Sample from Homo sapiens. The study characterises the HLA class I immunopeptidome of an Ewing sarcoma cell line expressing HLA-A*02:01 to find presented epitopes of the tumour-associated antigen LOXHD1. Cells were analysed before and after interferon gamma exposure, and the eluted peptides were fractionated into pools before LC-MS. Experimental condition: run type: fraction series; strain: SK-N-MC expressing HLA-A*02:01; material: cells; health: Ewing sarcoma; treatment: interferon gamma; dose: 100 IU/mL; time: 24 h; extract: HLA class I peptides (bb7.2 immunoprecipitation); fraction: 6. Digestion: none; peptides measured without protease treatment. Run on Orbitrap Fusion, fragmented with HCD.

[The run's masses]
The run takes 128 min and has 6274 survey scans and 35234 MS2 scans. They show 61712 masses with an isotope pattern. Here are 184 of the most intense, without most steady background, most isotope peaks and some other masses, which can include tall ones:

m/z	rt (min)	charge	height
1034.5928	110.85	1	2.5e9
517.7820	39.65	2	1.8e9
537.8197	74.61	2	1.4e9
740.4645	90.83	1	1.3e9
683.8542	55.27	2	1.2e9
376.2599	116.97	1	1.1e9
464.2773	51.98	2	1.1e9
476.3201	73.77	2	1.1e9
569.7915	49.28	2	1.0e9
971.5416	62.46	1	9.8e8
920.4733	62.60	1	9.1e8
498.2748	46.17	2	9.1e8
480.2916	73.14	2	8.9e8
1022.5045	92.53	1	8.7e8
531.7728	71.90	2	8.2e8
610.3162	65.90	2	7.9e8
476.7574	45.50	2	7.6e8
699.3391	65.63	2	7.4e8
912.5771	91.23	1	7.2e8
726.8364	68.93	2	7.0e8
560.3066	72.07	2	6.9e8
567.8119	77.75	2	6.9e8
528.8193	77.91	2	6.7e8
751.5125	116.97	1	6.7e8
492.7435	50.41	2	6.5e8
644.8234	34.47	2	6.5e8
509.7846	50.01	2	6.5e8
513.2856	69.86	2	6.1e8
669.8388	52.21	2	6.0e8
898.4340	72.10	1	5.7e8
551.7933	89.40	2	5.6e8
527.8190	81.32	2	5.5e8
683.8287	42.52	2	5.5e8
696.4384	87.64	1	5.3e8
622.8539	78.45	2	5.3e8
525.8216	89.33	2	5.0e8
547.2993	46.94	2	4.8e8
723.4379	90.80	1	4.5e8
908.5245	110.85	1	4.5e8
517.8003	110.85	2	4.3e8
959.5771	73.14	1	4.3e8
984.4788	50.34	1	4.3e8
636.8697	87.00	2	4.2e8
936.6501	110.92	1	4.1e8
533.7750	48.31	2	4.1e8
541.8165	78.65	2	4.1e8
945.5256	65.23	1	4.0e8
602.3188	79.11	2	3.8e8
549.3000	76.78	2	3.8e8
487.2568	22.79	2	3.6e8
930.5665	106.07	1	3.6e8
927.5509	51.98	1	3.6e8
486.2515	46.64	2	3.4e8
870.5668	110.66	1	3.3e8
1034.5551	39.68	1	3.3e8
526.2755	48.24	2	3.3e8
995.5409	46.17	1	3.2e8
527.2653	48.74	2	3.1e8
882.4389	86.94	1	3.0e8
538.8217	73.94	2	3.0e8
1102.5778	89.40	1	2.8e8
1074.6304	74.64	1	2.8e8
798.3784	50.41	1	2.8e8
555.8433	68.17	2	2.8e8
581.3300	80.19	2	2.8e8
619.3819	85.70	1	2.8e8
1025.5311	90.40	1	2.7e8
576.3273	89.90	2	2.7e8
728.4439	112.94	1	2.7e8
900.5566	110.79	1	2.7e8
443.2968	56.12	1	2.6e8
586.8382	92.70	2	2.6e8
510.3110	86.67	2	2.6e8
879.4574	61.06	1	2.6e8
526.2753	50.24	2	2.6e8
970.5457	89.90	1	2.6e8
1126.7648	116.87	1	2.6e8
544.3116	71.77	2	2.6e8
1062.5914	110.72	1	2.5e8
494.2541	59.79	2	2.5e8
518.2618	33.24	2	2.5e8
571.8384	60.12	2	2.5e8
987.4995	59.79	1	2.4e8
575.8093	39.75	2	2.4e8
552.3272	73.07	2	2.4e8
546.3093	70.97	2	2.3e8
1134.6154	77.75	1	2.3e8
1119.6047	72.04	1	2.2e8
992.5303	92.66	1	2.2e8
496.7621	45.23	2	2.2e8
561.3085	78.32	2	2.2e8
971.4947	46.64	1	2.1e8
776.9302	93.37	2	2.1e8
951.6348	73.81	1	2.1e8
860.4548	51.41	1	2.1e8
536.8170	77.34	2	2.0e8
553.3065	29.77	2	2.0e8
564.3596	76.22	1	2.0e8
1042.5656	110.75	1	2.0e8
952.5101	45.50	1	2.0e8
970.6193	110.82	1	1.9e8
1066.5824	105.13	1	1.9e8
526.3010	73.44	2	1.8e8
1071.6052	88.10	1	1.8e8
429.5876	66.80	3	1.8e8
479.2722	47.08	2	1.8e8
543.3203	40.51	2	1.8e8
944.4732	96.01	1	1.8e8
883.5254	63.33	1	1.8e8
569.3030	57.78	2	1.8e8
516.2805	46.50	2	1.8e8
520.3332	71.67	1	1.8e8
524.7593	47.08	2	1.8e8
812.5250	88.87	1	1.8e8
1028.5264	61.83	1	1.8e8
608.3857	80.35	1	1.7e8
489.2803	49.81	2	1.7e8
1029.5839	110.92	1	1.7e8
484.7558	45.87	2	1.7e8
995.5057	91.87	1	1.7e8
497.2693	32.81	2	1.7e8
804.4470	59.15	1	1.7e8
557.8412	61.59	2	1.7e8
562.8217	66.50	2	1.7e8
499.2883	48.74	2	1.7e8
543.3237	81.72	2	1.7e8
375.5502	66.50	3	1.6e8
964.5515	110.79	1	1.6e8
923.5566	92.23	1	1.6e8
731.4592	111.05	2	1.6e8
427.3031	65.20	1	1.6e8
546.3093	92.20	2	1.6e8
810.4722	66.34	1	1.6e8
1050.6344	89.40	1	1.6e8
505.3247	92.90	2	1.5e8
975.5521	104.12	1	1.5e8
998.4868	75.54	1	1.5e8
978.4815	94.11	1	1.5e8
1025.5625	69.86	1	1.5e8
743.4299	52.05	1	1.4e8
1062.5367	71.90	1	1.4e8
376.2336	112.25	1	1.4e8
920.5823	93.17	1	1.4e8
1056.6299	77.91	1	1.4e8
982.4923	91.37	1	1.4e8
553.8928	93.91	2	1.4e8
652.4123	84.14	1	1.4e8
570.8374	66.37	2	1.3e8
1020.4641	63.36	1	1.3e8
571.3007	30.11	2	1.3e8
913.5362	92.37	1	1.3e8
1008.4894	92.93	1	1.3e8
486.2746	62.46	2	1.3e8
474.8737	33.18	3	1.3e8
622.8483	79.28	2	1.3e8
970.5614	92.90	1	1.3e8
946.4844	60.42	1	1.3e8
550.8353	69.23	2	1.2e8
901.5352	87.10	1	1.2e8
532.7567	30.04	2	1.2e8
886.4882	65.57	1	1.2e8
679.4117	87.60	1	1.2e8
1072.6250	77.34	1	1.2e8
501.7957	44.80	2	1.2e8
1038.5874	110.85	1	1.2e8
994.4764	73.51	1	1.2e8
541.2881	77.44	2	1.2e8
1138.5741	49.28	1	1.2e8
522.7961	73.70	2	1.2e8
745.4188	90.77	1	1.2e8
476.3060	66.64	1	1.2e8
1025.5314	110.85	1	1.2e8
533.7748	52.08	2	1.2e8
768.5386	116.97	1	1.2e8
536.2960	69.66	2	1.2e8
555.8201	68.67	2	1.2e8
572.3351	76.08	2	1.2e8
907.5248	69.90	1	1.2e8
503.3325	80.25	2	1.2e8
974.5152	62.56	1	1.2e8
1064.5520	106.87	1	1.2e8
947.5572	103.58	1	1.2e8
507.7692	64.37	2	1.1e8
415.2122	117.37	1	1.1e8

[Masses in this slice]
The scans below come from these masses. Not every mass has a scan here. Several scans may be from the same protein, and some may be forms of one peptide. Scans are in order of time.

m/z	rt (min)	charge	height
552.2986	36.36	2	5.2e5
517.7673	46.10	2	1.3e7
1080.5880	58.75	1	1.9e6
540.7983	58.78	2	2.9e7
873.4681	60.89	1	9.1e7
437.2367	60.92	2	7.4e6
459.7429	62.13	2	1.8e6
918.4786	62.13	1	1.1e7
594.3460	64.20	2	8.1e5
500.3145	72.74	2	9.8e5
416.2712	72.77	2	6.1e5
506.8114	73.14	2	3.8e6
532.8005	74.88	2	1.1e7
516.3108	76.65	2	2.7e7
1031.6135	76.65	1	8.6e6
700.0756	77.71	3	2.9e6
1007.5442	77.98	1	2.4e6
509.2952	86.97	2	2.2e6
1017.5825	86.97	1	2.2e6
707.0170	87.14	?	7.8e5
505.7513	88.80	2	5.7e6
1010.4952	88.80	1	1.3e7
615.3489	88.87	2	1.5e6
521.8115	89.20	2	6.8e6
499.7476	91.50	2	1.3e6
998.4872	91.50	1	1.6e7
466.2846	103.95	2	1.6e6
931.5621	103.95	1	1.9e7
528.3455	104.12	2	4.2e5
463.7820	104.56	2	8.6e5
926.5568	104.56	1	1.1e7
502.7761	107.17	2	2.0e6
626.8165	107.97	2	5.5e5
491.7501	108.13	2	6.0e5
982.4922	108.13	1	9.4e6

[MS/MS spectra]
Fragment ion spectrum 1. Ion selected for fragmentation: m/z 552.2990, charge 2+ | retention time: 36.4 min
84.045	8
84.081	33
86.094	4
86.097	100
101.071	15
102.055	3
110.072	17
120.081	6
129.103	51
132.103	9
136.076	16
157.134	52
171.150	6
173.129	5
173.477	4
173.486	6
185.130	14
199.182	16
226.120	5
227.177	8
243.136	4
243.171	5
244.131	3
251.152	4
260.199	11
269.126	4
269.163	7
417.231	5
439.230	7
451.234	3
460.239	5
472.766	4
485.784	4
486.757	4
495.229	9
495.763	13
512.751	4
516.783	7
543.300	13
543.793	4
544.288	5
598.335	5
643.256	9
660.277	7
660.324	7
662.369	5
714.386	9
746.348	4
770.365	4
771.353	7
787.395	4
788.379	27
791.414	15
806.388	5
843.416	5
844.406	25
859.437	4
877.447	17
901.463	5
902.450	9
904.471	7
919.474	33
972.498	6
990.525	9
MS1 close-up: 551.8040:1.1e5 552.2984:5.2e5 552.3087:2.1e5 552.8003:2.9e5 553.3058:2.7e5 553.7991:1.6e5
Ion assignments: y1 (132.103) | y2 (260.199) | y5 (662.369) | y6 (791.414) | y7 (919.474) | y7^2 (460.239) | y8^2 (516.783) | b2 (185.130) | b5 (598.335) | b7 (844.406) | b8 (972.498) | b8^2 (486.757) | y2-NH3 (243.171) | y7-H2O (901.463) | y7-NH3 (902.450) | y7-H2O^2 (451.234) | a2 (157.134) | precursor-H2O^2 (543.300) | precursor-NH3^2 (543.793) | int(DK) (244.131) | immonium E-H2O (84.045) | immonium K-NH3 (84.081) | immonium L/I (86.097) | immonium Q (101.071) | immonium E (102.055)
Potential peptides:
#1 ALQERMDKL [firm, 99%]
From: FIGNL1-interacting regulator of recombination and mitosis (FIRRM, Q9NSG2)

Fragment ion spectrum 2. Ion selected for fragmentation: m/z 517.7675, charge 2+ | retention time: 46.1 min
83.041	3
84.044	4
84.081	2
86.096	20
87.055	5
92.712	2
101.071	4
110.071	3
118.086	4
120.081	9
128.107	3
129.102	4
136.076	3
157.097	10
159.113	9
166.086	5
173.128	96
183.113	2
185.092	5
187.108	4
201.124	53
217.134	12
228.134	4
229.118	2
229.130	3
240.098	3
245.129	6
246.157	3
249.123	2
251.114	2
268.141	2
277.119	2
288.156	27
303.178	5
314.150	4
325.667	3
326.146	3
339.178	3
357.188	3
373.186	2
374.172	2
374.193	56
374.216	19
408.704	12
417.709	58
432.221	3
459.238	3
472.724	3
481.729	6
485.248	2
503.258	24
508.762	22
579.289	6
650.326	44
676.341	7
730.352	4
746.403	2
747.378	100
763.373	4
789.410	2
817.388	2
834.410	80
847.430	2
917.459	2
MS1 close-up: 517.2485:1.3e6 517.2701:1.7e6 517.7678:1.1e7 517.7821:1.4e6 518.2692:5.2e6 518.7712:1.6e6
Ion assignments: y2 (246.157) | y3 (374.216) | y4 (503.258) | y5 (650.326) | y5^2 (325.667) | y6 (747.378) | y6^2 (374.193) | y7 (834.410) | y7^2 (417.709) | b2 (201.124) | b3 (288.156) | y2-NH3 (229.130) | y3-NH3 (357.188) | y4-H2O (485.248) | y6-NH3 (730.352) | y7-NH3 (817.388) | y7-H2O^2 (408.704) | b2-H2O (183.113) | a2 (173.128) | precursor-H2O^2 (508.762) | int(SP-CO) (157.097) | int(SP) (185.092) | int(PF-CO) (217.134) | int(PF) (245.129) | int(FE-CO) (249.123) | int(FE) (277.119) | int(PFE) (374.172) | immonium E-H2O (84.044) | immonium L/I (86.096) | immonium Q (101.071) | immonium F (120.081)
Potential peptides:
#1 SLSPFEQRA [firm, 99%]
From: Cytochrome b-c1 complex subunit 8 (UQCRQ, O14949)

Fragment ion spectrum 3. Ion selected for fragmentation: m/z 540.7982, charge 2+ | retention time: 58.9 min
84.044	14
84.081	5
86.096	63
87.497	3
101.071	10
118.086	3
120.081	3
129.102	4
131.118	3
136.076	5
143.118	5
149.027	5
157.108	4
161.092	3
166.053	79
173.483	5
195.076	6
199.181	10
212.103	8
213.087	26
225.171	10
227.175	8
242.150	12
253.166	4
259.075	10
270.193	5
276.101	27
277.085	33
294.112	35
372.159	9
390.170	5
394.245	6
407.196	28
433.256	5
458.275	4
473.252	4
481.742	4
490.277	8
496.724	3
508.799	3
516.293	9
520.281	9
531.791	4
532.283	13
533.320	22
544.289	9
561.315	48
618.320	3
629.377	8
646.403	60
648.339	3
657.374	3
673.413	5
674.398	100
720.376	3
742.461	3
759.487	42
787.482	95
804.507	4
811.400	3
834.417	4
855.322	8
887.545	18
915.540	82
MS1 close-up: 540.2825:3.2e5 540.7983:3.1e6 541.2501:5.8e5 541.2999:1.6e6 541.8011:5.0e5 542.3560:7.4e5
Ion assignments: y1 (166.053) | y2 (294.112) | y3 (407.196) | y4 (520.281) | y6 (648.339) | y7 (811.400) | b2 (270.193) | b3 (433.256) | b4 (490.277) | b5 (561.315) | b6 (674.398) | b7 (787.482) | b7^2 (394.245) | b8 (915.540) | b8^2 (458.275) | y2-H2O (276.101) | y2-NH3 (277.085) | y3-NH3 (390.170) | b2-NH3 (253.166) | b4-NH3 (473.252) | b5-NH3 (544.289) | b6-NH3 (657.374) | a5 (533.320) | a6 (646.403) | a7 (759.487) | a8 (887.545) | precursor-CH4SO^2 (508.799) | precursor-H2O^2 (531.791) | precursor-NH3^2 (532.283) | int(IL-CO) (199.181) | int(IL) (227.175) | int(LQ) (242.150) | immonium Q-NH3 (84.044) | immonium L/I (86.096) | immonium Q (101.071) | immonium Y (136.076)
Potential peptides:
#1 RLYGAILQM(ox) [firm, 99%]
From: Choline kinase alpha (CHKA, P35790)

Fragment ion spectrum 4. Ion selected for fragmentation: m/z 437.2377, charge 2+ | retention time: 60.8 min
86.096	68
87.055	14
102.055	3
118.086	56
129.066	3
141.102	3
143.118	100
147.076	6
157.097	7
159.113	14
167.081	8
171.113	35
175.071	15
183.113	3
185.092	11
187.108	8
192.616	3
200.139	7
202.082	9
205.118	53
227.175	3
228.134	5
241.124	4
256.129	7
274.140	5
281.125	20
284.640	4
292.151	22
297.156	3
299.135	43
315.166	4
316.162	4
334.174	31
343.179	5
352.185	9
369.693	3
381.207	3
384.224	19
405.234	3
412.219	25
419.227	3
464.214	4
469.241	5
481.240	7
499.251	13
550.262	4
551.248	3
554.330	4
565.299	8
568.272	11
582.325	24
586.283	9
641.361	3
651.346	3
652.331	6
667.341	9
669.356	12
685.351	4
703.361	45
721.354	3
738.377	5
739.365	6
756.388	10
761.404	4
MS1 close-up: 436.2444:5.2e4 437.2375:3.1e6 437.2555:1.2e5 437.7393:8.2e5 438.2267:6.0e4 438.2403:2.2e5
Ion assignments: y1 (118.086) | y2 (205.118) | y3 (292.151) | y4 (405.234) | y7 (703.361) | b2 (171.113) | b5 (469.241) | b6 (582.325) | b7 (669.356) | b8 (756.388) | y2-H2O (187.108) | y3-H2O (274.140) | y7-H2O (685.351) | b6-NH3 (565.299) | b7-H2O (651.346) | b7-NH3 (652.331) | b8-H2O (738.377) | b8-NH3 (739.365) | a2 (143.118) | a6 (554.330) | a7 (641.361) | int(SS-CO) (147.076) | int(PS-CO) (157.097) | int(PS-H2O) (167.081) | int(SS) (175.071) | int(PS) (185.092) | int(NI-CO) (200.139) | int(SN) (202.082) | int(NI) (228.134) | int(PSN-H2O) (281.125) | int(SNI-H2O) (297.156) | int(PSN) (299.135) | int(SNI) (315.166) | int(LPSN) (412.219) | int(PSNIS) (499.251) | int(PSNISS) (586.283) | immonium L/I (86.096) | immonium N (87.055)
Potential peptides:
#1 GLPSNISSV [firm, 99%]
From: WASH complex subunit 1 (WASHC1, A8K0Z3) (or a close relative)

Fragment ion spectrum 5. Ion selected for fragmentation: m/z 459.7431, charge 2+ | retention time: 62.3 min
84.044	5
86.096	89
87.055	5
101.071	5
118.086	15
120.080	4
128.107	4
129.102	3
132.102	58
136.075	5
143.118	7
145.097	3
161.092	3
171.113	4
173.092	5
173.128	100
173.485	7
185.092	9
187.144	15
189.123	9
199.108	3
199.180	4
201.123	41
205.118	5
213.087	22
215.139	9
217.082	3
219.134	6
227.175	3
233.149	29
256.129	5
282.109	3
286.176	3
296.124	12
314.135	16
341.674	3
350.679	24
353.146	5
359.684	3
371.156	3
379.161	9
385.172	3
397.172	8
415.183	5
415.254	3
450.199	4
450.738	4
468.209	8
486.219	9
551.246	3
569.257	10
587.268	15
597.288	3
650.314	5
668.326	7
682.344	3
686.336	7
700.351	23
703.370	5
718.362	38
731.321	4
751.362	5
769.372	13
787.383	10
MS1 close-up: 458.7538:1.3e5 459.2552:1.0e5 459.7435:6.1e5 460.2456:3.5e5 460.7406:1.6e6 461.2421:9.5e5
Ion assignments: y1 (132.102) | y2 (233.149) | y7 (718.362) | b2 (201.123) | b7 (686.336) | b8 (787.383) | y2-H2O (215.139) | y3-H2O (286.176) | y7-H2O (700.351) | b6-H2O (597.288) | b7-H2O (668.326) | b8-H2O (769.372) | a2 (173.128) | precursor-H2O^2 (450.738) | int(TA-CO) (145.097) | int(TA) (173.092) | int(PD-CO) (185.092) | int(PD) (213.087) | int(DT) (217.082) | int(PDT-H2O) (296.124) | int(PDT) (314.135) | int(PDTT) (415.183) | int(PDTTA) (486.219) | int(PDTTAT) (587.268) | immonium L/I (86.096)
Potential peptides:
#1 SLPDTTATL [good, 85%]
#2 anything else [speculative, 15%]
From: Choline kinase alpha (CHKA, P35790)

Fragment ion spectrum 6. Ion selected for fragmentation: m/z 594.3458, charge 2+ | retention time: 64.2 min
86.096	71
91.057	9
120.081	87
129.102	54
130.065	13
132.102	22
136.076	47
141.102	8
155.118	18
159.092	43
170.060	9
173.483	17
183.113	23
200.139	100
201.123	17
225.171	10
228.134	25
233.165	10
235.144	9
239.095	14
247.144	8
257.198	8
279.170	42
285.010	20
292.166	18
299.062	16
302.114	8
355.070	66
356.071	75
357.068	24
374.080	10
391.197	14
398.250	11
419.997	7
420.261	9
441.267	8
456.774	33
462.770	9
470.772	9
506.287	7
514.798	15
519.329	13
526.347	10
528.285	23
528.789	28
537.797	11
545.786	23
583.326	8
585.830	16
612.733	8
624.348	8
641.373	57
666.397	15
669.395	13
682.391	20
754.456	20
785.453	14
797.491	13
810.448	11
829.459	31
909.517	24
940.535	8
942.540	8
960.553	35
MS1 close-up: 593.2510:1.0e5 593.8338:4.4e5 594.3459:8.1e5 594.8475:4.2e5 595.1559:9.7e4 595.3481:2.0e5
Ion assignments: y1 (132.102) | y2 (279.170) | y5 (669.395) | y6 (797.491) | y7 (960.553) | b2 (228.134) | b3 (391.197) | b6 (810.448) | b7 (909.517) | a2 (200.139) | precursor-NH3^2 (585.830) | int(YKK) (420.261) | int(KKYV) (519.329) | int(YKKY) (583.326) | immonium L/I (86.096) | immonium F (120.081) | immonium Y (136.076)
Potential peptides:
#1 NLYKKYVFL [firm, 99%]
From: WASH complex subunit 1 (WASHC1, A8K0Z3) (or a close relative)
Probable second peptide in the scan: RLQKDIWDI/2 at m/z 593.83, with b3 (398.250) | b4 (526.347) | b5 (641.373) | b6 (754.456) | b7 (940.535)

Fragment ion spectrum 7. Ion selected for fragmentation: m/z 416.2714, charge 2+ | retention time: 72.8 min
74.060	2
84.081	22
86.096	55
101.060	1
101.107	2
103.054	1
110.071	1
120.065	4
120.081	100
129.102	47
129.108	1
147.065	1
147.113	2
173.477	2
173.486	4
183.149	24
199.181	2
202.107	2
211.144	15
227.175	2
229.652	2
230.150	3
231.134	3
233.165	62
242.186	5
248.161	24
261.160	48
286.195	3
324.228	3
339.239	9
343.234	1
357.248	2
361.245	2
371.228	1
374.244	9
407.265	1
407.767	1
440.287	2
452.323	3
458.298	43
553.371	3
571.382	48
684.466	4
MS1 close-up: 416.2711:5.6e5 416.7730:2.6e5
Ion assignments: none
Potential peptides: not identified

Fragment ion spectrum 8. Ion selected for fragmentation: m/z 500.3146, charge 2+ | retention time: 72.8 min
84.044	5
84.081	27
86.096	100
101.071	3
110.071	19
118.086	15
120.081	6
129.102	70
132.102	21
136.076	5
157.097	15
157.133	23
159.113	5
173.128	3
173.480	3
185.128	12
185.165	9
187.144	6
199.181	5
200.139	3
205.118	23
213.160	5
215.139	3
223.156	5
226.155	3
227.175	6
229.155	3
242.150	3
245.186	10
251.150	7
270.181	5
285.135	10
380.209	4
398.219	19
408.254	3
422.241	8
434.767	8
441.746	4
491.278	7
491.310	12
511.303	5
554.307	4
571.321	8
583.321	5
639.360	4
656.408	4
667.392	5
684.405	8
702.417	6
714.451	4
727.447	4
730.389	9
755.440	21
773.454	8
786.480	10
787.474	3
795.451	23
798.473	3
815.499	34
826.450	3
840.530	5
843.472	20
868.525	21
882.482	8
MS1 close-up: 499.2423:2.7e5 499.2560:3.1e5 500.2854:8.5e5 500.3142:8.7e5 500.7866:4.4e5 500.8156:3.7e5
Ion assignments: y1 (132.102) | y2 (245.186) | y6 (714.451) | y7 (815.499) | y7^2 (408.254) | b2 (185.128) | b5 (571.321) | b6 (684.405) | b7 (755.440) | b8 (868.525) | b8^2 (434.767) | y2-H2O (227.175) | y7-NH3 (798.473) | a2 (157.133) | a6 (656.408) | a7 (727.447) | a8 (840.530) | precursor-H2O^2 (491.310) | immonium E-H2O (84.044) | immonium L/I (86.096)
Potential peptides:
#1 ALTRELAII [fair, 80%]
#2 ALTERLALI [speculative, 10%]
Different peptides fit this precursor.
Probable second peptide in the scan: GVLFHLQSV/2 at m/z 500.29, with y1 (118.086) | b2 (157.097) | y2 (205.118) | b3 (270.181) | b5 (554.307) | y5 (583.321) | b6 (667.392) | y6 (730.389) | b7 (795.451) | y7 (843.472) | b8 (882.482)

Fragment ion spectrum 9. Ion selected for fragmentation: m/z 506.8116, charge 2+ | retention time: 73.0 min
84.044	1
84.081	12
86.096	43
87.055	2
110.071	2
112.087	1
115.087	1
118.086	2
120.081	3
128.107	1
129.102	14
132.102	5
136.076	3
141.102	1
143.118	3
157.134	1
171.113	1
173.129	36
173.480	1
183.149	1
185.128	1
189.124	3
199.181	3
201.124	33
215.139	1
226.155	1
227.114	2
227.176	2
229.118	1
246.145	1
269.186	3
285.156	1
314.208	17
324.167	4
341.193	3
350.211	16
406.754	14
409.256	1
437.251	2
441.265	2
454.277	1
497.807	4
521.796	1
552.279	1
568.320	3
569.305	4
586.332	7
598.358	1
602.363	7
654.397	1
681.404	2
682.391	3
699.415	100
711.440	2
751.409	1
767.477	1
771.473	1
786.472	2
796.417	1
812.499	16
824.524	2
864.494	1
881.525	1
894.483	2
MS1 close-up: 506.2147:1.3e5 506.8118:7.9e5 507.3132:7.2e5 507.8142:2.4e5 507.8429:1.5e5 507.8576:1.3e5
Ion assignments: y1 (132.102) | y2 (246.145) | y5 (602.363) | y6 (699.415) | y6^2 (350.211) | y7 (812.499) | y7^2 (406.754) | b2 (201.124) | b3 (314.208) | b6 (654.397) | b7 (767.477) | b8 (881.525) | b8^2 (441.265) | y2-NH3 (229.118) | y6-H2O (681.404) | y6-NH3 (682.391) | b8-NH3 (864.494) | a2 (173.129) | precursor-H2O^2 (497.807) | int(LL-CO) (199.181) | int(LL) (227.176) | int(PSR) (341.193) | int(LPSR) (454.277) | int(PSRIN) (568.320) | immonium L/I (86.096) | immonium N (87.055) | immonium R-NH3 (112.087)
Potential peptides:
#1 SLLPSRINL [firm, 99%]
From: PWWP domain-containing DNA repair factor 3B (PWWP3B, Q5H9M0)

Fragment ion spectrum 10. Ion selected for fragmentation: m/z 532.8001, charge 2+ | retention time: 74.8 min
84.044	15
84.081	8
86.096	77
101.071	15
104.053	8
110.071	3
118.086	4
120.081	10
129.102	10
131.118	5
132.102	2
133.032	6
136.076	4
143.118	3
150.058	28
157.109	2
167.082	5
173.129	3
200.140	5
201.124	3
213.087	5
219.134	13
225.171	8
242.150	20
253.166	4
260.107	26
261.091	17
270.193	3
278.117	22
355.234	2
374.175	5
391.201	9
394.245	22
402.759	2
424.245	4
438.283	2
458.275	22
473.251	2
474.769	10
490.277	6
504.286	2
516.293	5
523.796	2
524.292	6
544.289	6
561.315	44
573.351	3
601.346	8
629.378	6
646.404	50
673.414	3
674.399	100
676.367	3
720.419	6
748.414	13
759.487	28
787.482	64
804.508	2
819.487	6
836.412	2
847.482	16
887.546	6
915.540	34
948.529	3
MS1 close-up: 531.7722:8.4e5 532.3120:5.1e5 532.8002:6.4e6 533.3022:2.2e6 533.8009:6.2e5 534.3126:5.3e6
Compared with scan 3, this peptide measures about 16.00 Da lighter. Recurring here: that scan's b2, b4, b5, b6, b7, b7^2, b8 and b8^2. Moved by the same mass: scan 3's y1 to 150.058, y2 to 278.117, y3 to 391.201, y4 to 504.286.
Ion assignments: y1 (150.058) | y2 (278.117) | y3 (391.201) | y4 (504.286) | b2 (270.193) | b4 (490.277) | b5 (561.315) | b6 (674.399) | b7 (787.482) | b7^2 (394.245) | b8 (915.540) | b8^2 (458.275) | y2-H2O (260.107) | y2-NH3 (261.091) | y3-NH3 (374.175) | b2-NH3 (253.166) | b4-NH3 (473.251) | b5-NH3 (544.289) | a6 (646.404) | a7 (759.487) | a8 (887.546) | precursor-H2O^2 (523.796) | precursor-NH3^2 (524.292) | int(LQ) (242.150) | int(ILQ) (355.234) | immonium Q-NH3 (84.044) | immonium L/I (86.096) | immonium Q (101.071) | immonium M (104.053) | immonium Y (136.076)
Potential peptides:
#1 RLYGAILQM [firm, 99%]
From: Choline kinase alpha (CHKA, P35790)
Probable second peptide in the scan: RIPAYFVTV/2 at m/z 533.31, with y1 (118.086) | y2 (219.134) | b4 (438.283) | b5 (601.346) | b6 (748.414) | b7 (847.482) | b8 (948.529)

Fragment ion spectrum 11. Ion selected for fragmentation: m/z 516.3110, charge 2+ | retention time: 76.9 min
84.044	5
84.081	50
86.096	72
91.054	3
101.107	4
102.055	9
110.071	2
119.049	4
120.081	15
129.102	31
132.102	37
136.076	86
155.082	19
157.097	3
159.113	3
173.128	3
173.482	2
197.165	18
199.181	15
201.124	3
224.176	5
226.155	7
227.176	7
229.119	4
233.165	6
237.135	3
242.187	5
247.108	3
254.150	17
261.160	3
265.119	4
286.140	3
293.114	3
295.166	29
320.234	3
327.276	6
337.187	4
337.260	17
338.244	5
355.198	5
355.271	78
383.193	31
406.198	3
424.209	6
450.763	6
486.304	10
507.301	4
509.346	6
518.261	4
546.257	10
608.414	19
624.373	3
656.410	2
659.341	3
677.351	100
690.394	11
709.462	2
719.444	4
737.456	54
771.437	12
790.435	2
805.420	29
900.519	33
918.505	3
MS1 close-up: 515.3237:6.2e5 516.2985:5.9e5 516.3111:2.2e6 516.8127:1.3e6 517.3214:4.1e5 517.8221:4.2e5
Ion assignments: y1 (132.102) | y2 (295.166) | y3 (424.209) | y6 (677.351) | y7 (790.435) | b2 (242.187) | b3 (355.271) | b5 (509.346) | b6 (608.414) | b7 (737.456) | b8 (900.519) | b8^2 (450.763) | y3-H2O (406.198) | y6-H2O (659.341) | b2-H2O (224.176) | b3-H2O (337.260) | b3-NH3 (338.244) | b7-H2O (719.444) | a1 (101.107) | a3 (327.276) | a7 (709.462) | precursor-H2O^2 (507.301) | int(GV-CO) (129.102) | int(PG) (155.082) | int(GV) (157.097) | int(LI-CO) (199.181) | int(VE-CO) (201.124) | int(LI) (227.176) | int(VE) (229.119) | int(PGV) (254.150) | int(EY-CO) (265.119) | int(GVE) (286.140) | int(EY) (293.114) | int(PGVE) (383.193) | int(PGVEY) (546.257) | immonium E-H2O (84.044) | immonium K-NH3 (84.081) | immonium L/I (86.096) | immonium E (102.055) | immonium Y (136.076)
Potential peptides:
#1 KLIPGVEYL [firm, 99%]
From: Tenascin (TNC, P24821)

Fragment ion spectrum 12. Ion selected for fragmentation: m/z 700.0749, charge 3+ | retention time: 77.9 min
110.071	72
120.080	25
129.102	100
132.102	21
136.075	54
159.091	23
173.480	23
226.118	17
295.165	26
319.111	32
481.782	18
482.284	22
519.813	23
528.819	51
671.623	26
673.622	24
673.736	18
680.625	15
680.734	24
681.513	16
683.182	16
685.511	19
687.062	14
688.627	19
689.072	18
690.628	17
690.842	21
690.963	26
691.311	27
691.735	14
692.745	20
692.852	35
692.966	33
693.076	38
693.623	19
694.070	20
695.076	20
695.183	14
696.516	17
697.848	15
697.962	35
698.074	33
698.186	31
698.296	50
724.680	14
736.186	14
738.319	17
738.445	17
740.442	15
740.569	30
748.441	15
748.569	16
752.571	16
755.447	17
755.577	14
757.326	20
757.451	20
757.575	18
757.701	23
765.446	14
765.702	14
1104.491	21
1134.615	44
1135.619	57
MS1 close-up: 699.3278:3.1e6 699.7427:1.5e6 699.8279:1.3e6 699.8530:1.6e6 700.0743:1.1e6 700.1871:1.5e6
Ion assignments: none
Potential peptides: no peptide assigned

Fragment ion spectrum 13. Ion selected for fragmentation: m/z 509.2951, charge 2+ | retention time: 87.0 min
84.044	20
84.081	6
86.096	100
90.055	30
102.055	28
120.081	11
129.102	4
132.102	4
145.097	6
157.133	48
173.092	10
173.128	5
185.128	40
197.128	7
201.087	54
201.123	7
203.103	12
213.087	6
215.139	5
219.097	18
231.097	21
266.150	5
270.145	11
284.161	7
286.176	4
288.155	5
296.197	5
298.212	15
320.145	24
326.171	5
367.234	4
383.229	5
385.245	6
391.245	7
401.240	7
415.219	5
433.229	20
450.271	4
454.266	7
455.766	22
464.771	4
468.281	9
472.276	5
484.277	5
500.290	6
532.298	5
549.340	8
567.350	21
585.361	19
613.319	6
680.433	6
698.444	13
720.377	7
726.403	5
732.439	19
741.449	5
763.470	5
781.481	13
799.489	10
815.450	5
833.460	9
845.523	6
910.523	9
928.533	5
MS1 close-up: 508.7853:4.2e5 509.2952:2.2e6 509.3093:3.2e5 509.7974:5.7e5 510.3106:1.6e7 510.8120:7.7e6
Ion assignments: y1 (90.055) | y2 (219.097) | y3 (320.145) | y4 (433.229) | y5 (532.298) | y7 (720.377) | y8 (833.460) | b2 (185.128) | b3 (298.212) | b4 (385.245) | b6 (585.361) | b7 (698.444) | b8 (799.489) | b9 (928.533) | y2-H2O (201.087) | y4-H2O (415.219) | y8-H2O (815.450) | b4-H2O (367.234) | b5-H2O (468.281) | b6-H2O (567.350) | b7-H2O (680.433) | b8-H2O (781.481) | b9-H2O (910.523) | a2 (157.133) | precursor-H2O^2 (500.290) | int(IS-CO) (173.128) | int(LT-H2O) (197.128) | int(IS) (201.123) | int(TE-CO) (203.103) | int(TE-H2O) (213.087) | int(LT) (215.139) | int(TE) (231.097) | int(STV-H2O) (270.145) | int(STV) (288.155) | int(ISTV) (401.240) | immonium E-H2O (84.044) | immonium L/I (86.096) | immonium E (102.055)
Potential peptides:
#1 ALISTVLTEA [firm, 99%]
From: HEAT repeat-containing protein 6 (HEATR6, Q6AI08)

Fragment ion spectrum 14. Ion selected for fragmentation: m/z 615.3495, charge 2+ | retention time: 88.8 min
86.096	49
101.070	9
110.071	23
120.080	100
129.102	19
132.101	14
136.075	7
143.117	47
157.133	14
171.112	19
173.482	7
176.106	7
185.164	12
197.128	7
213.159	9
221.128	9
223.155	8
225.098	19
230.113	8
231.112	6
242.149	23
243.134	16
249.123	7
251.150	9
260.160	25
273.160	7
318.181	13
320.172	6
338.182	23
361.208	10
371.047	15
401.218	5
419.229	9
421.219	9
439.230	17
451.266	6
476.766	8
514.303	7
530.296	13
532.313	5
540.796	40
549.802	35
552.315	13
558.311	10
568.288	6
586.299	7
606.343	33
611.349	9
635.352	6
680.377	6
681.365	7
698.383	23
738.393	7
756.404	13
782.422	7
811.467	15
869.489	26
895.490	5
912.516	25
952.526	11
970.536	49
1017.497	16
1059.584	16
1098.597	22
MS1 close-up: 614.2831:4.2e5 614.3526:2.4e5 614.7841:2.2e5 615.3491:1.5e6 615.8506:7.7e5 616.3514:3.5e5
Ion assignments: y1 (132.101) | y2 (260.160) | y3 (361.208) | y5 (611.349) | y6 (698.383) | y7 (811.467) | y8 (912.516) | y9 (1059.584) | y9^2 (530.296) | b2 (171.112) | b3 (318.181) | b4 (419.229) | b5 (532.313) | b7 (756.404) | b8 (869.489) | b9 (970.536) | b10 (1098.597) | b10^2 (549.802) | y2-H2O (242.149) | y2-NH3 (243.134) | y6-H2O (680.377) | y8-NH3 (895.490) | b4-H2O (401.218) | b5-H2O (514.303) | b7-H2O (738.393) | b9-H2O (952.526) | b9-H2O^2 (476.766) | b10-H2O^2 (540.796) | a2 (143.117) | precursor-H2O^2 (606.343) | int(FT-CO) (221.128) | int(HI-CO) (223.155) | int(SH) (225.098) | int(TQ) (230.113) | int(FT-H2O) (231.112) | int(FT) (249.123) | int(HI) (251.150) | int(LSH-H2O) (320.172) | int(LSH) (338.182) | int(TLSH) (439.230) | int(LSHI) (451.266) | immonium L/I (86.096) | immonium Q (101.070) | immonium H (110.071) | immonium F (120.080)
Potential peptides:
#1 GLFTLSHITQL [firm, 99%]
From: Ras suppressor protein 1 (RSU1, Q15404)

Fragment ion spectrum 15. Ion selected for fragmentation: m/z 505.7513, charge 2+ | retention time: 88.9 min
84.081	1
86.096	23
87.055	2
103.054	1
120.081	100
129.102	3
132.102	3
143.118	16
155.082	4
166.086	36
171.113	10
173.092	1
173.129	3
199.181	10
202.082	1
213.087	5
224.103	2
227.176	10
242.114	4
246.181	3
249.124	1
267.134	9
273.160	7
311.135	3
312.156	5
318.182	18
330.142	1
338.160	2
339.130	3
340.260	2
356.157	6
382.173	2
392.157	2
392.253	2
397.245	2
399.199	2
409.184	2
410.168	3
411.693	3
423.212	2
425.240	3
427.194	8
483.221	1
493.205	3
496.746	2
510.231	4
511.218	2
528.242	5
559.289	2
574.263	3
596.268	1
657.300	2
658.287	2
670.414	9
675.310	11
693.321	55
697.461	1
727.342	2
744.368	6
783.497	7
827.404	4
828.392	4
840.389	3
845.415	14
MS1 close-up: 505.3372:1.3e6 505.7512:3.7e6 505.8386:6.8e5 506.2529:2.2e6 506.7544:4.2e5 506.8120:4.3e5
Ion assignments: y1 (166.086) | y2 (267.134) | y6 (596.268) | y7 (693.321) | y8 (840.389) | b2 (171.113) | b3 (318.182) | b6 (559.289) | b8 (744.368) | b9 (845.415) | y2-H2O (249.124) | y7-H2O (675.310) | b8-NH3 (727.342) | b9-H2O (827.404) | b9-NH3 (828.392) | a2 (143.118) | precursor-H2O^2 (496.746) | int(PG) (155.082) | int(AT) (173.092) | int(SN) (202.082) | int(PGS-H2O) (224.103) | int(PGS) (242.114) | int(GSNA) (330.142) | int(PGSN) (356.157) | int(PGSNA) (427.194) | int(PGSNAT) (528.242) | immonium L/I (86.096) | immonium N (87.055) | immonium F (120.081)
Potential peptides:
#1 GLFPGSNATF [firm, 99%]
From: tRNA N(3)-cytidine methyltransferase METTL8, mitochondrial (METTL8, Q9H825)

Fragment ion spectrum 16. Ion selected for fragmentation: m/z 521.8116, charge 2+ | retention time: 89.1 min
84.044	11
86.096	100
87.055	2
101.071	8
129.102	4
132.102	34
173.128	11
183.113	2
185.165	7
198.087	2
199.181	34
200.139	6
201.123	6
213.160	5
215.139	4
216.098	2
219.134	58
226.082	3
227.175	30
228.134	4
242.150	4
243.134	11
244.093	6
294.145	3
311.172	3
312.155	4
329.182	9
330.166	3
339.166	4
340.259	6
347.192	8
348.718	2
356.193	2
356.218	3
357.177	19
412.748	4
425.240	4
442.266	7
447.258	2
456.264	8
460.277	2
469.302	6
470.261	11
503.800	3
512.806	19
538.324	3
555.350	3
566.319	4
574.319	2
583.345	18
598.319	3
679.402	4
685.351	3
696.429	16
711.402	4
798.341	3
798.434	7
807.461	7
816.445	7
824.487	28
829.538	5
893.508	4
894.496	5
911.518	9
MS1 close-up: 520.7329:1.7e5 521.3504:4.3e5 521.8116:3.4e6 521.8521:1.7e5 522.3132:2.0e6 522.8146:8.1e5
Ion assignments: y1 (132.102) | y2 (219.134) | y3 (347.192) | y4 (460.277) | y5 (574.319) | y7 (816.445) | b2 (227.175) | b3 (340.259) | b4 (469.302) | b5 (583.345) | b6 (696.429) | b7 (824.487) | b8 (911.518) | y2-H2O (201.123) | y3-H2O (329.182) | y3-NH3 (330.166) | y4-H2O (442.266) | y6-H2O (685.351) | y7-H2O (798.434) | b5-NH3 (566.319) | b6-NH3 (679.402) | b7-NH3 (807.461) | b8-H2O (893.508) | b8-NH3 (894.496) | a2 (199.181) | a5 (555.350) | precursor-H2O^2 (512.806) | int(QS-H2O) (198.087) | int(NI-CO) (200.139) | int(LE-CO) (215.139) | int(QS) (216.098) | int(EN-H2O) (226.082) | int(NI) (228.134) | int(IQ) (242.150) | int(LE) (243.134) | int(EN) (244.093) | int(LEN-H2O) (339.166) | int(NIQ) (356.193) | int(ILE) (356.218) | int(LEN) (357.177) | int(ILEN) (470.261) | immonium E-H2O (84.044) | immonium L/I (86.096) | immonium N (87.055) | immonium Q (101.071)
Potential peptides:
#1 IILENIQSL [firm, 99%]
From: FIGNL1-interacting regulator of recombination and mitosis (FIRRM, Q9NSG2)

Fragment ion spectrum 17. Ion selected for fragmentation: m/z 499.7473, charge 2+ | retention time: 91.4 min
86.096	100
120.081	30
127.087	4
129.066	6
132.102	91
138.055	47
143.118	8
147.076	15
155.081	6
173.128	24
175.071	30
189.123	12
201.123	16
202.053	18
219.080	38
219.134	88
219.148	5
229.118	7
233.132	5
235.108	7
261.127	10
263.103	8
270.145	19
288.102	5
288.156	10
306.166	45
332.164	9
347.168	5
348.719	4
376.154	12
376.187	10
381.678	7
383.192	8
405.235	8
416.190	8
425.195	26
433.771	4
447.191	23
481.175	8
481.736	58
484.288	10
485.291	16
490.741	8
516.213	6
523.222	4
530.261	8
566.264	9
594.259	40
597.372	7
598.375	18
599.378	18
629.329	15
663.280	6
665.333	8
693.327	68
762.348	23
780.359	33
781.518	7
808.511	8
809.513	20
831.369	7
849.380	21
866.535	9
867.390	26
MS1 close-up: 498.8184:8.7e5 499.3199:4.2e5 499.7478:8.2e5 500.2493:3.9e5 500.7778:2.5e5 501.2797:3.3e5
Ion assignments: y1 (132.102) | y2 (219.134) | y3 (306.166) | y4 (405.235) | b2 (219.080) | b3 (332.164) | b4 (447.191) | b5 (594.259) | b6 (693.327) | b7 (780.359) | b8 (867.390) | y2-H2O (201.123) | y3-H2O (288.156) | b2-CH4SO (155.081) | b4-CH4SO (383.192) | b5-CH4SO (530.261) | b6-CH4SO (629.329) | b7-H2O (762.348) | b8-H2O (849.380) | a5 (566.264) | a6 (665.333) | precursor-H2O^2 (490.741) | int(SS-CO) (147.076) | int(SS) (175.071) | int(LD) (229.118) | int(M(ox)L-CO) (233.132) | int(DF-CO) (235.108) | int(M(ox)L) (261.127) | int(DF) (263.103) | int(M(ox)LD) (376.154) | int(LDF) (376.187) | int(M(ox)LDF) (523.222) | immonium L/I (86.096) | immonium F (120.081)
Potential peptides:
#1 AM(ox)LDFVSSL [firm, 99%]
From: FIGNL1-interacting regulator of recombination and mitosis (FIRRM, Q9NSG2)

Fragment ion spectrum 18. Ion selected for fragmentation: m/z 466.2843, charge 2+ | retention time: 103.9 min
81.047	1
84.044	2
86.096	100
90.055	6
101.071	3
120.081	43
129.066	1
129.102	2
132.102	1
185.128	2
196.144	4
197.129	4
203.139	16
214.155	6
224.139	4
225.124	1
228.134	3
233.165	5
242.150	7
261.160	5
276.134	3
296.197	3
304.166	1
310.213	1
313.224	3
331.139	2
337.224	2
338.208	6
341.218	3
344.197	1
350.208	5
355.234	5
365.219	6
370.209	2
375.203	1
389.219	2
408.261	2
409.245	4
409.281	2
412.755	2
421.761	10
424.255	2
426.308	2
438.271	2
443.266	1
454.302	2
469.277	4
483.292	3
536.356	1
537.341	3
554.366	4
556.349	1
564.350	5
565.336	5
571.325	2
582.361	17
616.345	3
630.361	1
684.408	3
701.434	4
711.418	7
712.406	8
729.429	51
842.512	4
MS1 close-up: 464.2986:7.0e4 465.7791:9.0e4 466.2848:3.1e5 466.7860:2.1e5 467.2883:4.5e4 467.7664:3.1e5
Ion assignments: y1 (90.055) | y2 (203.139) | y3 (350.208) | b2 (242.150) | b3 (355.234) | b5 (483.292) | b6 (582.361) | b7 (729.429) | b8 (842.512) | y2-H2O (185.128) | b2-H2O (224.139) | b2-NH3 (225.124) | b3-H2O (337.224) | b3-NH3 (338.208) | b4-H2O (408.261) | b4-NH3 (409.245) | b6-H2O (564.350) | b6-NH3 (565.336) | b7-H2O (711.418) | b7-NH3 (712.406) | a1 (101.071) | a2 (214.155) | a6 (554.366) | a7 (701.434) | int(AG) (129.066) | int(AGV) (228.134) | int(FL-CO) (233.165) | int(FL) (261.160) | int(GVF) (304.166) | int(LAGV) (341.218) | int(AGVF) (375.203) | immonium Q-NH3 (84.044) | immonium L/I (86.096) | immonium F (120.081)
Potential peptides:
#1 QLLAGVFLA [firm, 99%]
From: Tenascin (TNC, P24821)

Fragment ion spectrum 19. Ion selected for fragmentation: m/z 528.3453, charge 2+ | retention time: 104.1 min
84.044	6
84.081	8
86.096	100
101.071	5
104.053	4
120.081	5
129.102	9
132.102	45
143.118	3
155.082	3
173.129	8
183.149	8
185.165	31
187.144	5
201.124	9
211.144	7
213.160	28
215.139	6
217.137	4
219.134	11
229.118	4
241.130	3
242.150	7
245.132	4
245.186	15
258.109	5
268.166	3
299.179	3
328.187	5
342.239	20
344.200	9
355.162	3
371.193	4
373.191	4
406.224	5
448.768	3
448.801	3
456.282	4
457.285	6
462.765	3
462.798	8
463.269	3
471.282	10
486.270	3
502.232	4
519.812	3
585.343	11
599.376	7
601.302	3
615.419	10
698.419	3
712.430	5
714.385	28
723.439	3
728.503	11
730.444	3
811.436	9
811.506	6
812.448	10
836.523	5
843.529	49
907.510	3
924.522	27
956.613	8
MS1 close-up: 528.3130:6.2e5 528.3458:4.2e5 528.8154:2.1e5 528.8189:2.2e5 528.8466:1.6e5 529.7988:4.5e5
Ion assignments: y1 (132.102) | y2 (245.186) | y5 (615.419) | y6 (728.503) | y7 (843.529) | y8 (956.613) | b2 (213.160) | b3 (328.187) | b6 (698.419) | b7 (811.506) | b8^2 (462.798) | a2 (185.165) | int(IT-CO) (187.144) | int(LD-CO) (201.124) | int(IT) (215.139) | int(LD) (229.118) | int(DITR) (486.270) | immonium L/I (86.096)
Potential peptides:
#1 VLDITRLLL [firm, 99%]
From: Inositol hexakisphosphate and diphosphoinositol-pentakisphosphate kinase 1 (PPIP5K1, Q6PFW1)
Probable second peptide in the scan: VLMLQEPLL/2 at m/z 528.31, with y3 (342.239) | b3 (344.200) | b4 (457.285) | y4 (471.282) | b5 (585.343) | y6 (712.430) | b6 (714.385) | b7 (811.436) | b8 (924.522)

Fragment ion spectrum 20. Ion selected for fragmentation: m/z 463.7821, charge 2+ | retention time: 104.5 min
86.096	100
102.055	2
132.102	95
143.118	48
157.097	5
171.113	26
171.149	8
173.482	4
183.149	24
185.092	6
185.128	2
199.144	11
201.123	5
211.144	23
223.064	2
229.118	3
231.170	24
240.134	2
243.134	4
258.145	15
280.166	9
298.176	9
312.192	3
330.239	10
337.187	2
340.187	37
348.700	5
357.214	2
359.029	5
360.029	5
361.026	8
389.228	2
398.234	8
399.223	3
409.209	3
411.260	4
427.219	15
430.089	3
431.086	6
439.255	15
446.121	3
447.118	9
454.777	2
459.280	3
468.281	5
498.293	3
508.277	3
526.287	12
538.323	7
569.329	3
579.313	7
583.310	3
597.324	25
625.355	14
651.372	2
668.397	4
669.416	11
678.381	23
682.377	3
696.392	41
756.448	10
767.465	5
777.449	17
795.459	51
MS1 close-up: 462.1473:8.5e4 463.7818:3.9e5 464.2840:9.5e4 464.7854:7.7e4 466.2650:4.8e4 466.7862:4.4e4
Ion assignments: y1 (132.102) | y2 (231.170) | y3 (330.239) | y4 (459.280) | y6 (669.416) | y7 (756.448) | b2 (171.113) | b3 (258.145) | b5 (468.281) | b6 (597.324) | b7 (696.392) | b8 (795.459) | b3-H2O (240.134) | b4-H2O (337.187) | b6-H2O (579.313) | b7-H2O (678.381) | b8-H2O (777.449) | a2 (143.118) | a6 (569.329) | a7 (668.397) | a8 (767.465) | precursor-H2O^2 (454.777) | int(SP-CO) (157.097) | int(VV-CO) (171.149) | int(PL-CO) (183.149) | int(SP) (185.092) | int(VV) (199.144) | int(LS) (201.123) | int(PL) (211.144) | int(EV) (229.118) | int(LE) (243.134) | int(LSP-H2O) (280.166) | int(LSP) (298.176) | int(PLE) (340.187) | int(LSPL) (411.260) | int(SPLE) (427.219) | int(PLEV) (439.255) | int(PLEVV) (538.323) | immonium L/I (86.096) | immonium E (102.055)
Potential peptides:
#1 GLSPLEVVL [firm, 99%]
From: Regulator of G-protein signaling 14 (RGS14, O43566)

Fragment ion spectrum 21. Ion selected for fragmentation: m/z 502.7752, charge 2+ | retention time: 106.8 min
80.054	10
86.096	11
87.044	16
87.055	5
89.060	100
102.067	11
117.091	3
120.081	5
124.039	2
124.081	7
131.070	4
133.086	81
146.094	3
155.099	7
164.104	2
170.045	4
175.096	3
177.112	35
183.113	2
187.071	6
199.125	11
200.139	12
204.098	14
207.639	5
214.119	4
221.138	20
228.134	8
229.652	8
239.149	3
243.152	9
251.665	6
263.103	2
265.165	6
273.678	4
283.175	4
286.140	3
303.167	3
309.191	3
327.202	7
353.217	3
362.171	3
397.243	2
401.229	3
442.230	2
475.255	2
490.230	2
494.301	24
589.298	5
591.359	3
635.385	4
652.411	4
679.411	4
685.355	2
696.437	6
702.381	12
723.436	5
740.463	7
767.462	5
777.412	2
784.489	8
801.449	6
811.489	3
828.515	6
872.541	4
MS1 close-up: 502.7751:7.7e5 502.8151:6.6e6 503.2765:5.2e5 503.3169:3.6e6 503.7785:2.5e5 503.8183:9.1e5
Ion assignments: y2 (204.098) | y3 (303.167) | y7 (777.412) | b2 (228.134) | b3 (327.202) | b4 (442.230) | b5 (589.298) | b6 (702.381) | b7 (801.449) | y2-NH3 (187.071) | y3-NH3 (286.140) | b3-H2O (309.191) | b6-NH3 (685.355) | a1 (87.055) | a2 (200.139) | immonium L/I (86.096) | immonium F (120.081)
Potential peptides:
#1 NLVDFIVNA [firm, 99%]
From: PWWP domain-containing DNA repair factor 3B (PWWP3B, Q5H9M0)

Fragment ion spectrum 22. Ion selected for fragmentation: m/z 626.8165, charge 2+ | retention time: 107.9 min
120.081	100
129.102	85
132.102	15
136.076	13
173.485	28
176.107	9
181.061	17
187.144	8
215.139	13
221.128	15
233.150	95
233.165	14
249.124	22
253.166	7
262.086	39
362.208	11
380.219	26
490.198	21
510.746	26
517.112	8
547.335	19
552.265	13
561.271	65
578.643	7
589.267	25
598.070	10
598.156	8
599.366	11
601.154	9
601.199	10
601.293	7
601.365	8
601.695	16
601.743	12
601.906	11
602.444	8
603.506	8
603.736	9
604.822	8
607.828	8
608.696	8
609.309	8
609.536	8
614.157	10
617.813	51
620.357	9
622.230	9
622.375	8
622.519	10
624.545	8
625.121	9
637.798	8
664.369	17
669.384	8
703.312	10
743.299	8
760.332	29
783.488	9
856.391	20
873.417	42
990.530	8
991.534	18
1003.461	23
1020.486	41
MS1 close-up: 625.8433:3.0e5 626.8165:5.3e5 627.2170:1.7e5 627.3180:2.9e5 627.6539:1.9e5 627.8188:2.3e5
Ion assignments: y1 (132.102) | y2 (233.150) | y3 (380.219) | y6 (664.369) | b2 (262.086) | b4 (490.198) | b5 (589.267) | b6 (703.312) | b7 (760.332) | b8 (873.417) | b9 (1020.486) | y2-H2O (215.139) | y3-H2O (362.208) | b7-NH3 (743.299) | b8-NH3 (856.391) | b9-NH3 (1003.461) | a5 (561.271) | precursor-H2O^2 (617.813) | int(FT-CO) (221.128) | int(FT) (249.124) | immonium F (120.081)
Potential peptides:
#1 NM(ox)LDVNGLFTL [firm, 99%]
From: Ras suppressor protein 1 (RSU1, Q15404)

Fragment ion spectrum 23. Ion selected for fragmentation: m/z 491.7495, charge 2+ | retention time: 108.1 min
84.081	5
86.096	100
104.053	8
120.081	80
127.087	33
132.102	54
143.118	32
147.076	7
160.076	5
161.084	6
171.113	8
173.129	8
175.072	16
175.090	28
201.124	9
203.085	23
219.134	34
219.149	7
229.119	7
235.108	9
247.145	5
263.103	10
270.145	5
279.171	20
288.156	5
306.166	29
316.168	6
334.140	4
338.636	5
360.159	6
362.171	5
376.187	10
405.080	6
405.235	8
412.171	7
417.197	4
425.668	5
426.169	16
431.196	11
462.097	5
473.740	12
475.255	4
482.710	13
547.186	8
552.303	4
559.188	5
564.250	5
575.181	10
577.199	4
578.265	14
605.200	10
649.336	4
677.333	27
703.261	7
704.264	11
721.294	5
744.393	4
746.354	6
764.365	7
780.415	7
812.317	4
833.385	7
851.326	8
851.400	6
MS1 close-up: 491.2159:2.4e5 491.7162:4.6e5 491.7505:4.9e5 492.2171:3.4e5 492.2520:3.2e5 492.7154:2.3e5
Against scan 17, the neutral mass is about 16.00 Da lighter. Shared peaks include scan 17's y1, y2, y3 and y4. Shifted by that mass: scan 17's b2 to 203.085, b3 to 316.168, b4 to 431.196, b5 to 578.265, b6 to 677.333.
Ion assignments: y1 (132.102) | y2 (219.134) | y3 (306.166) | y4 (405.235) | y5 (552.303) | y7 (780.415) | b2 (203.085) | b3 (316.168) | b4 (431.196) | b5 (578.265) | b6 (677.333) | b7 (764.365) | b8 (851.400) | y2-H2O (201.124) | y3-H2O (288.156) | b7-H2O (746.354) | b8-H2O (833.385) | a2 (175.090) | a6 (649.336) | int(SS-CO) (147.076) | int(SS) (175.072) | int(FV-CO) (219.149) | int(LD) (229.119) | int(DF-CO) (235.108) | int(FV) (247.145) | int(DF) (263.103) | int(MLD) (360.159) | int(DFV) (362.171) | int(LDF) (376.187) | int(LDFV) (475.255) | immonium L/I (86.096) | immonium M (104.053) | immonium F (120.081)
Potential peptides:
#1 AMLDFVSSL [firm, 99%]
From: FIGNL1-interacting regulator of recombination and mitosis (FIRRM, Q9NSG2)

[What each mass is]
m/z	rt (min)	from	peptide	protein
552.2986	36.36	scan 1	ALQERMDKL	FIRRM
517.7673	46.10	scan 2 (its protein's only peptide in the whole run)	SLSPFEQRA	UQCRQ (rests on one peptide)
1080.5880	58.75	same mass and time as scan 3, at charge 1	RLYGAILQM(ox)	CHKA
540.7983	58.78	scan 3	RLYGAILQM(ox)	CHKA
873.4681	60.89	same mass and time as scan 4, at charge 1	GLPSNISSV	WASHC1 (or a close relative)
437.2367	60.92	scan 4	GLPSNISSV	WASHC1 (or a close relative)
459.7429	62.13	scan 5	SLPDTTATL	CHKA
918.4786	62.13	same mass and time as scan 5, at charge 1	SLPDTTATL	CHKA
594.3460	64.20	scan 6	NLYKKYVFL	WASHC1 (or a close relative)
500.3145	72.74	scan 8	ALTRELAII (uncertain)	-
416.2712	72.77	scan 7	unknown	-
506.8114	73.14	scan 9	SLLPSRINL	PWWP3B
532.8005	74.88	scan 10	RLYGAILQM	CHKA
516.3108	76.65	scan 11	KLIPGVEYL	TNC
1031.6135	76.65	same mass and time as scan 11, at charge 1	KLIPGVEYL	TNC
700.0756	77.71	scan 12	unknown	-
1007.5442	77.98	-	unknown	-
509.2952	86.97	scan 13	ALISTVLTEA	HEATR6
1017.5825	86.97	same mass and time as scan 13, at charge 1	ALISTVLTEA	HEATR6
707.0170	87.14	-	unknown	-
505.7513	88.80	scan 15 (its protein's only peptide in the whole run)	GLFPGSNATF	METTL8 (rests on one peptide)
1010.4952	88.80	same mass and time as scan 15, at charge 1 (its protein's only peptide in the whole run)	GLFPGSNATF	METTL8 (rests on one peptide)
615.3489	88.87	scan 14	GLFTLSHITQL	RSU1
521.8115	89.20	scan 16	IILENIQSL	FIRRM
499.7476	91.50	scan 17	AM(ox)LDFVSSL	FIRRM
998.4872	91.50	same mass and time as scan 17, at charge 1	AM(ox)LDFVSSL	FIRRM
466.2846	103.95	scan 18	QLLAGVFLA	TNC
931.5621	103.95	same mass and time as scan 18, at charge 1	QLLAGVFLA	TNC
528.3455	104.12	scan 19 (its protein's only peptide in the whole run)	VLDITRLLL	PPIP5K1 (rests on one peptide)
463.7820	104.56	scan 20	GLSPLEVVL	RGS14
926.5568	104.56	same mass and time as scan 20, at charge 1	GLSPLEVVL	RGS14
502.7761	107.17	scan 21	NLVDFIVNA	PWWP3B
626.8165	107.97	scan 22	NM(ox)LDVNGLFTL	RSU1
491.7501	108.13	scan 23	AMLDFVSSL	FIRRM
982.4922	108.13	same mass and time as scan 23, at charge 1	AMLDFVSSL	FIRRM

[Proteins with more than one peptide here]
- Scans 1, 16, 17 and 23: 3 peptides of FIGNL1-interacting regulator of recombination and mitosis (FIRRM, Q9NSG2). These scans cover residues 80-88, 668-676 and 837-845 of its 853 residues.
- Scans 3, 5 and 10: 2 peptides of Choline kinase alpha (CHKA, P35790). These scans cover residues 128-136 and 146-154 of its 457 residues.
- Scans 4 and 6: 2 peptides of WASH complex subunit 1 (WASHC1, A8K0Z3). These scans cover residues 162-170 and 181-189 of its 465 residues. Each could also come from a close relative.
- Scans 9 and 21: 2 peptides of PWWP domain-containing DNA repair factor 3B (PWWP3B, Q5H9M0). These scans cover residues 358-366 and 555-563 of its 696 residues.
- Scans 11 and 18: 2 peptides of Tenascin (TNC, P24821). These scans cover residues 6-14 and 1768-1776 of its 2201 residues.
- Scans 14 and 22: 2 peptides of Ras suppressor protein 1 (RSU1, Q15404). These scans cover residues 29-45 of its 277 residues.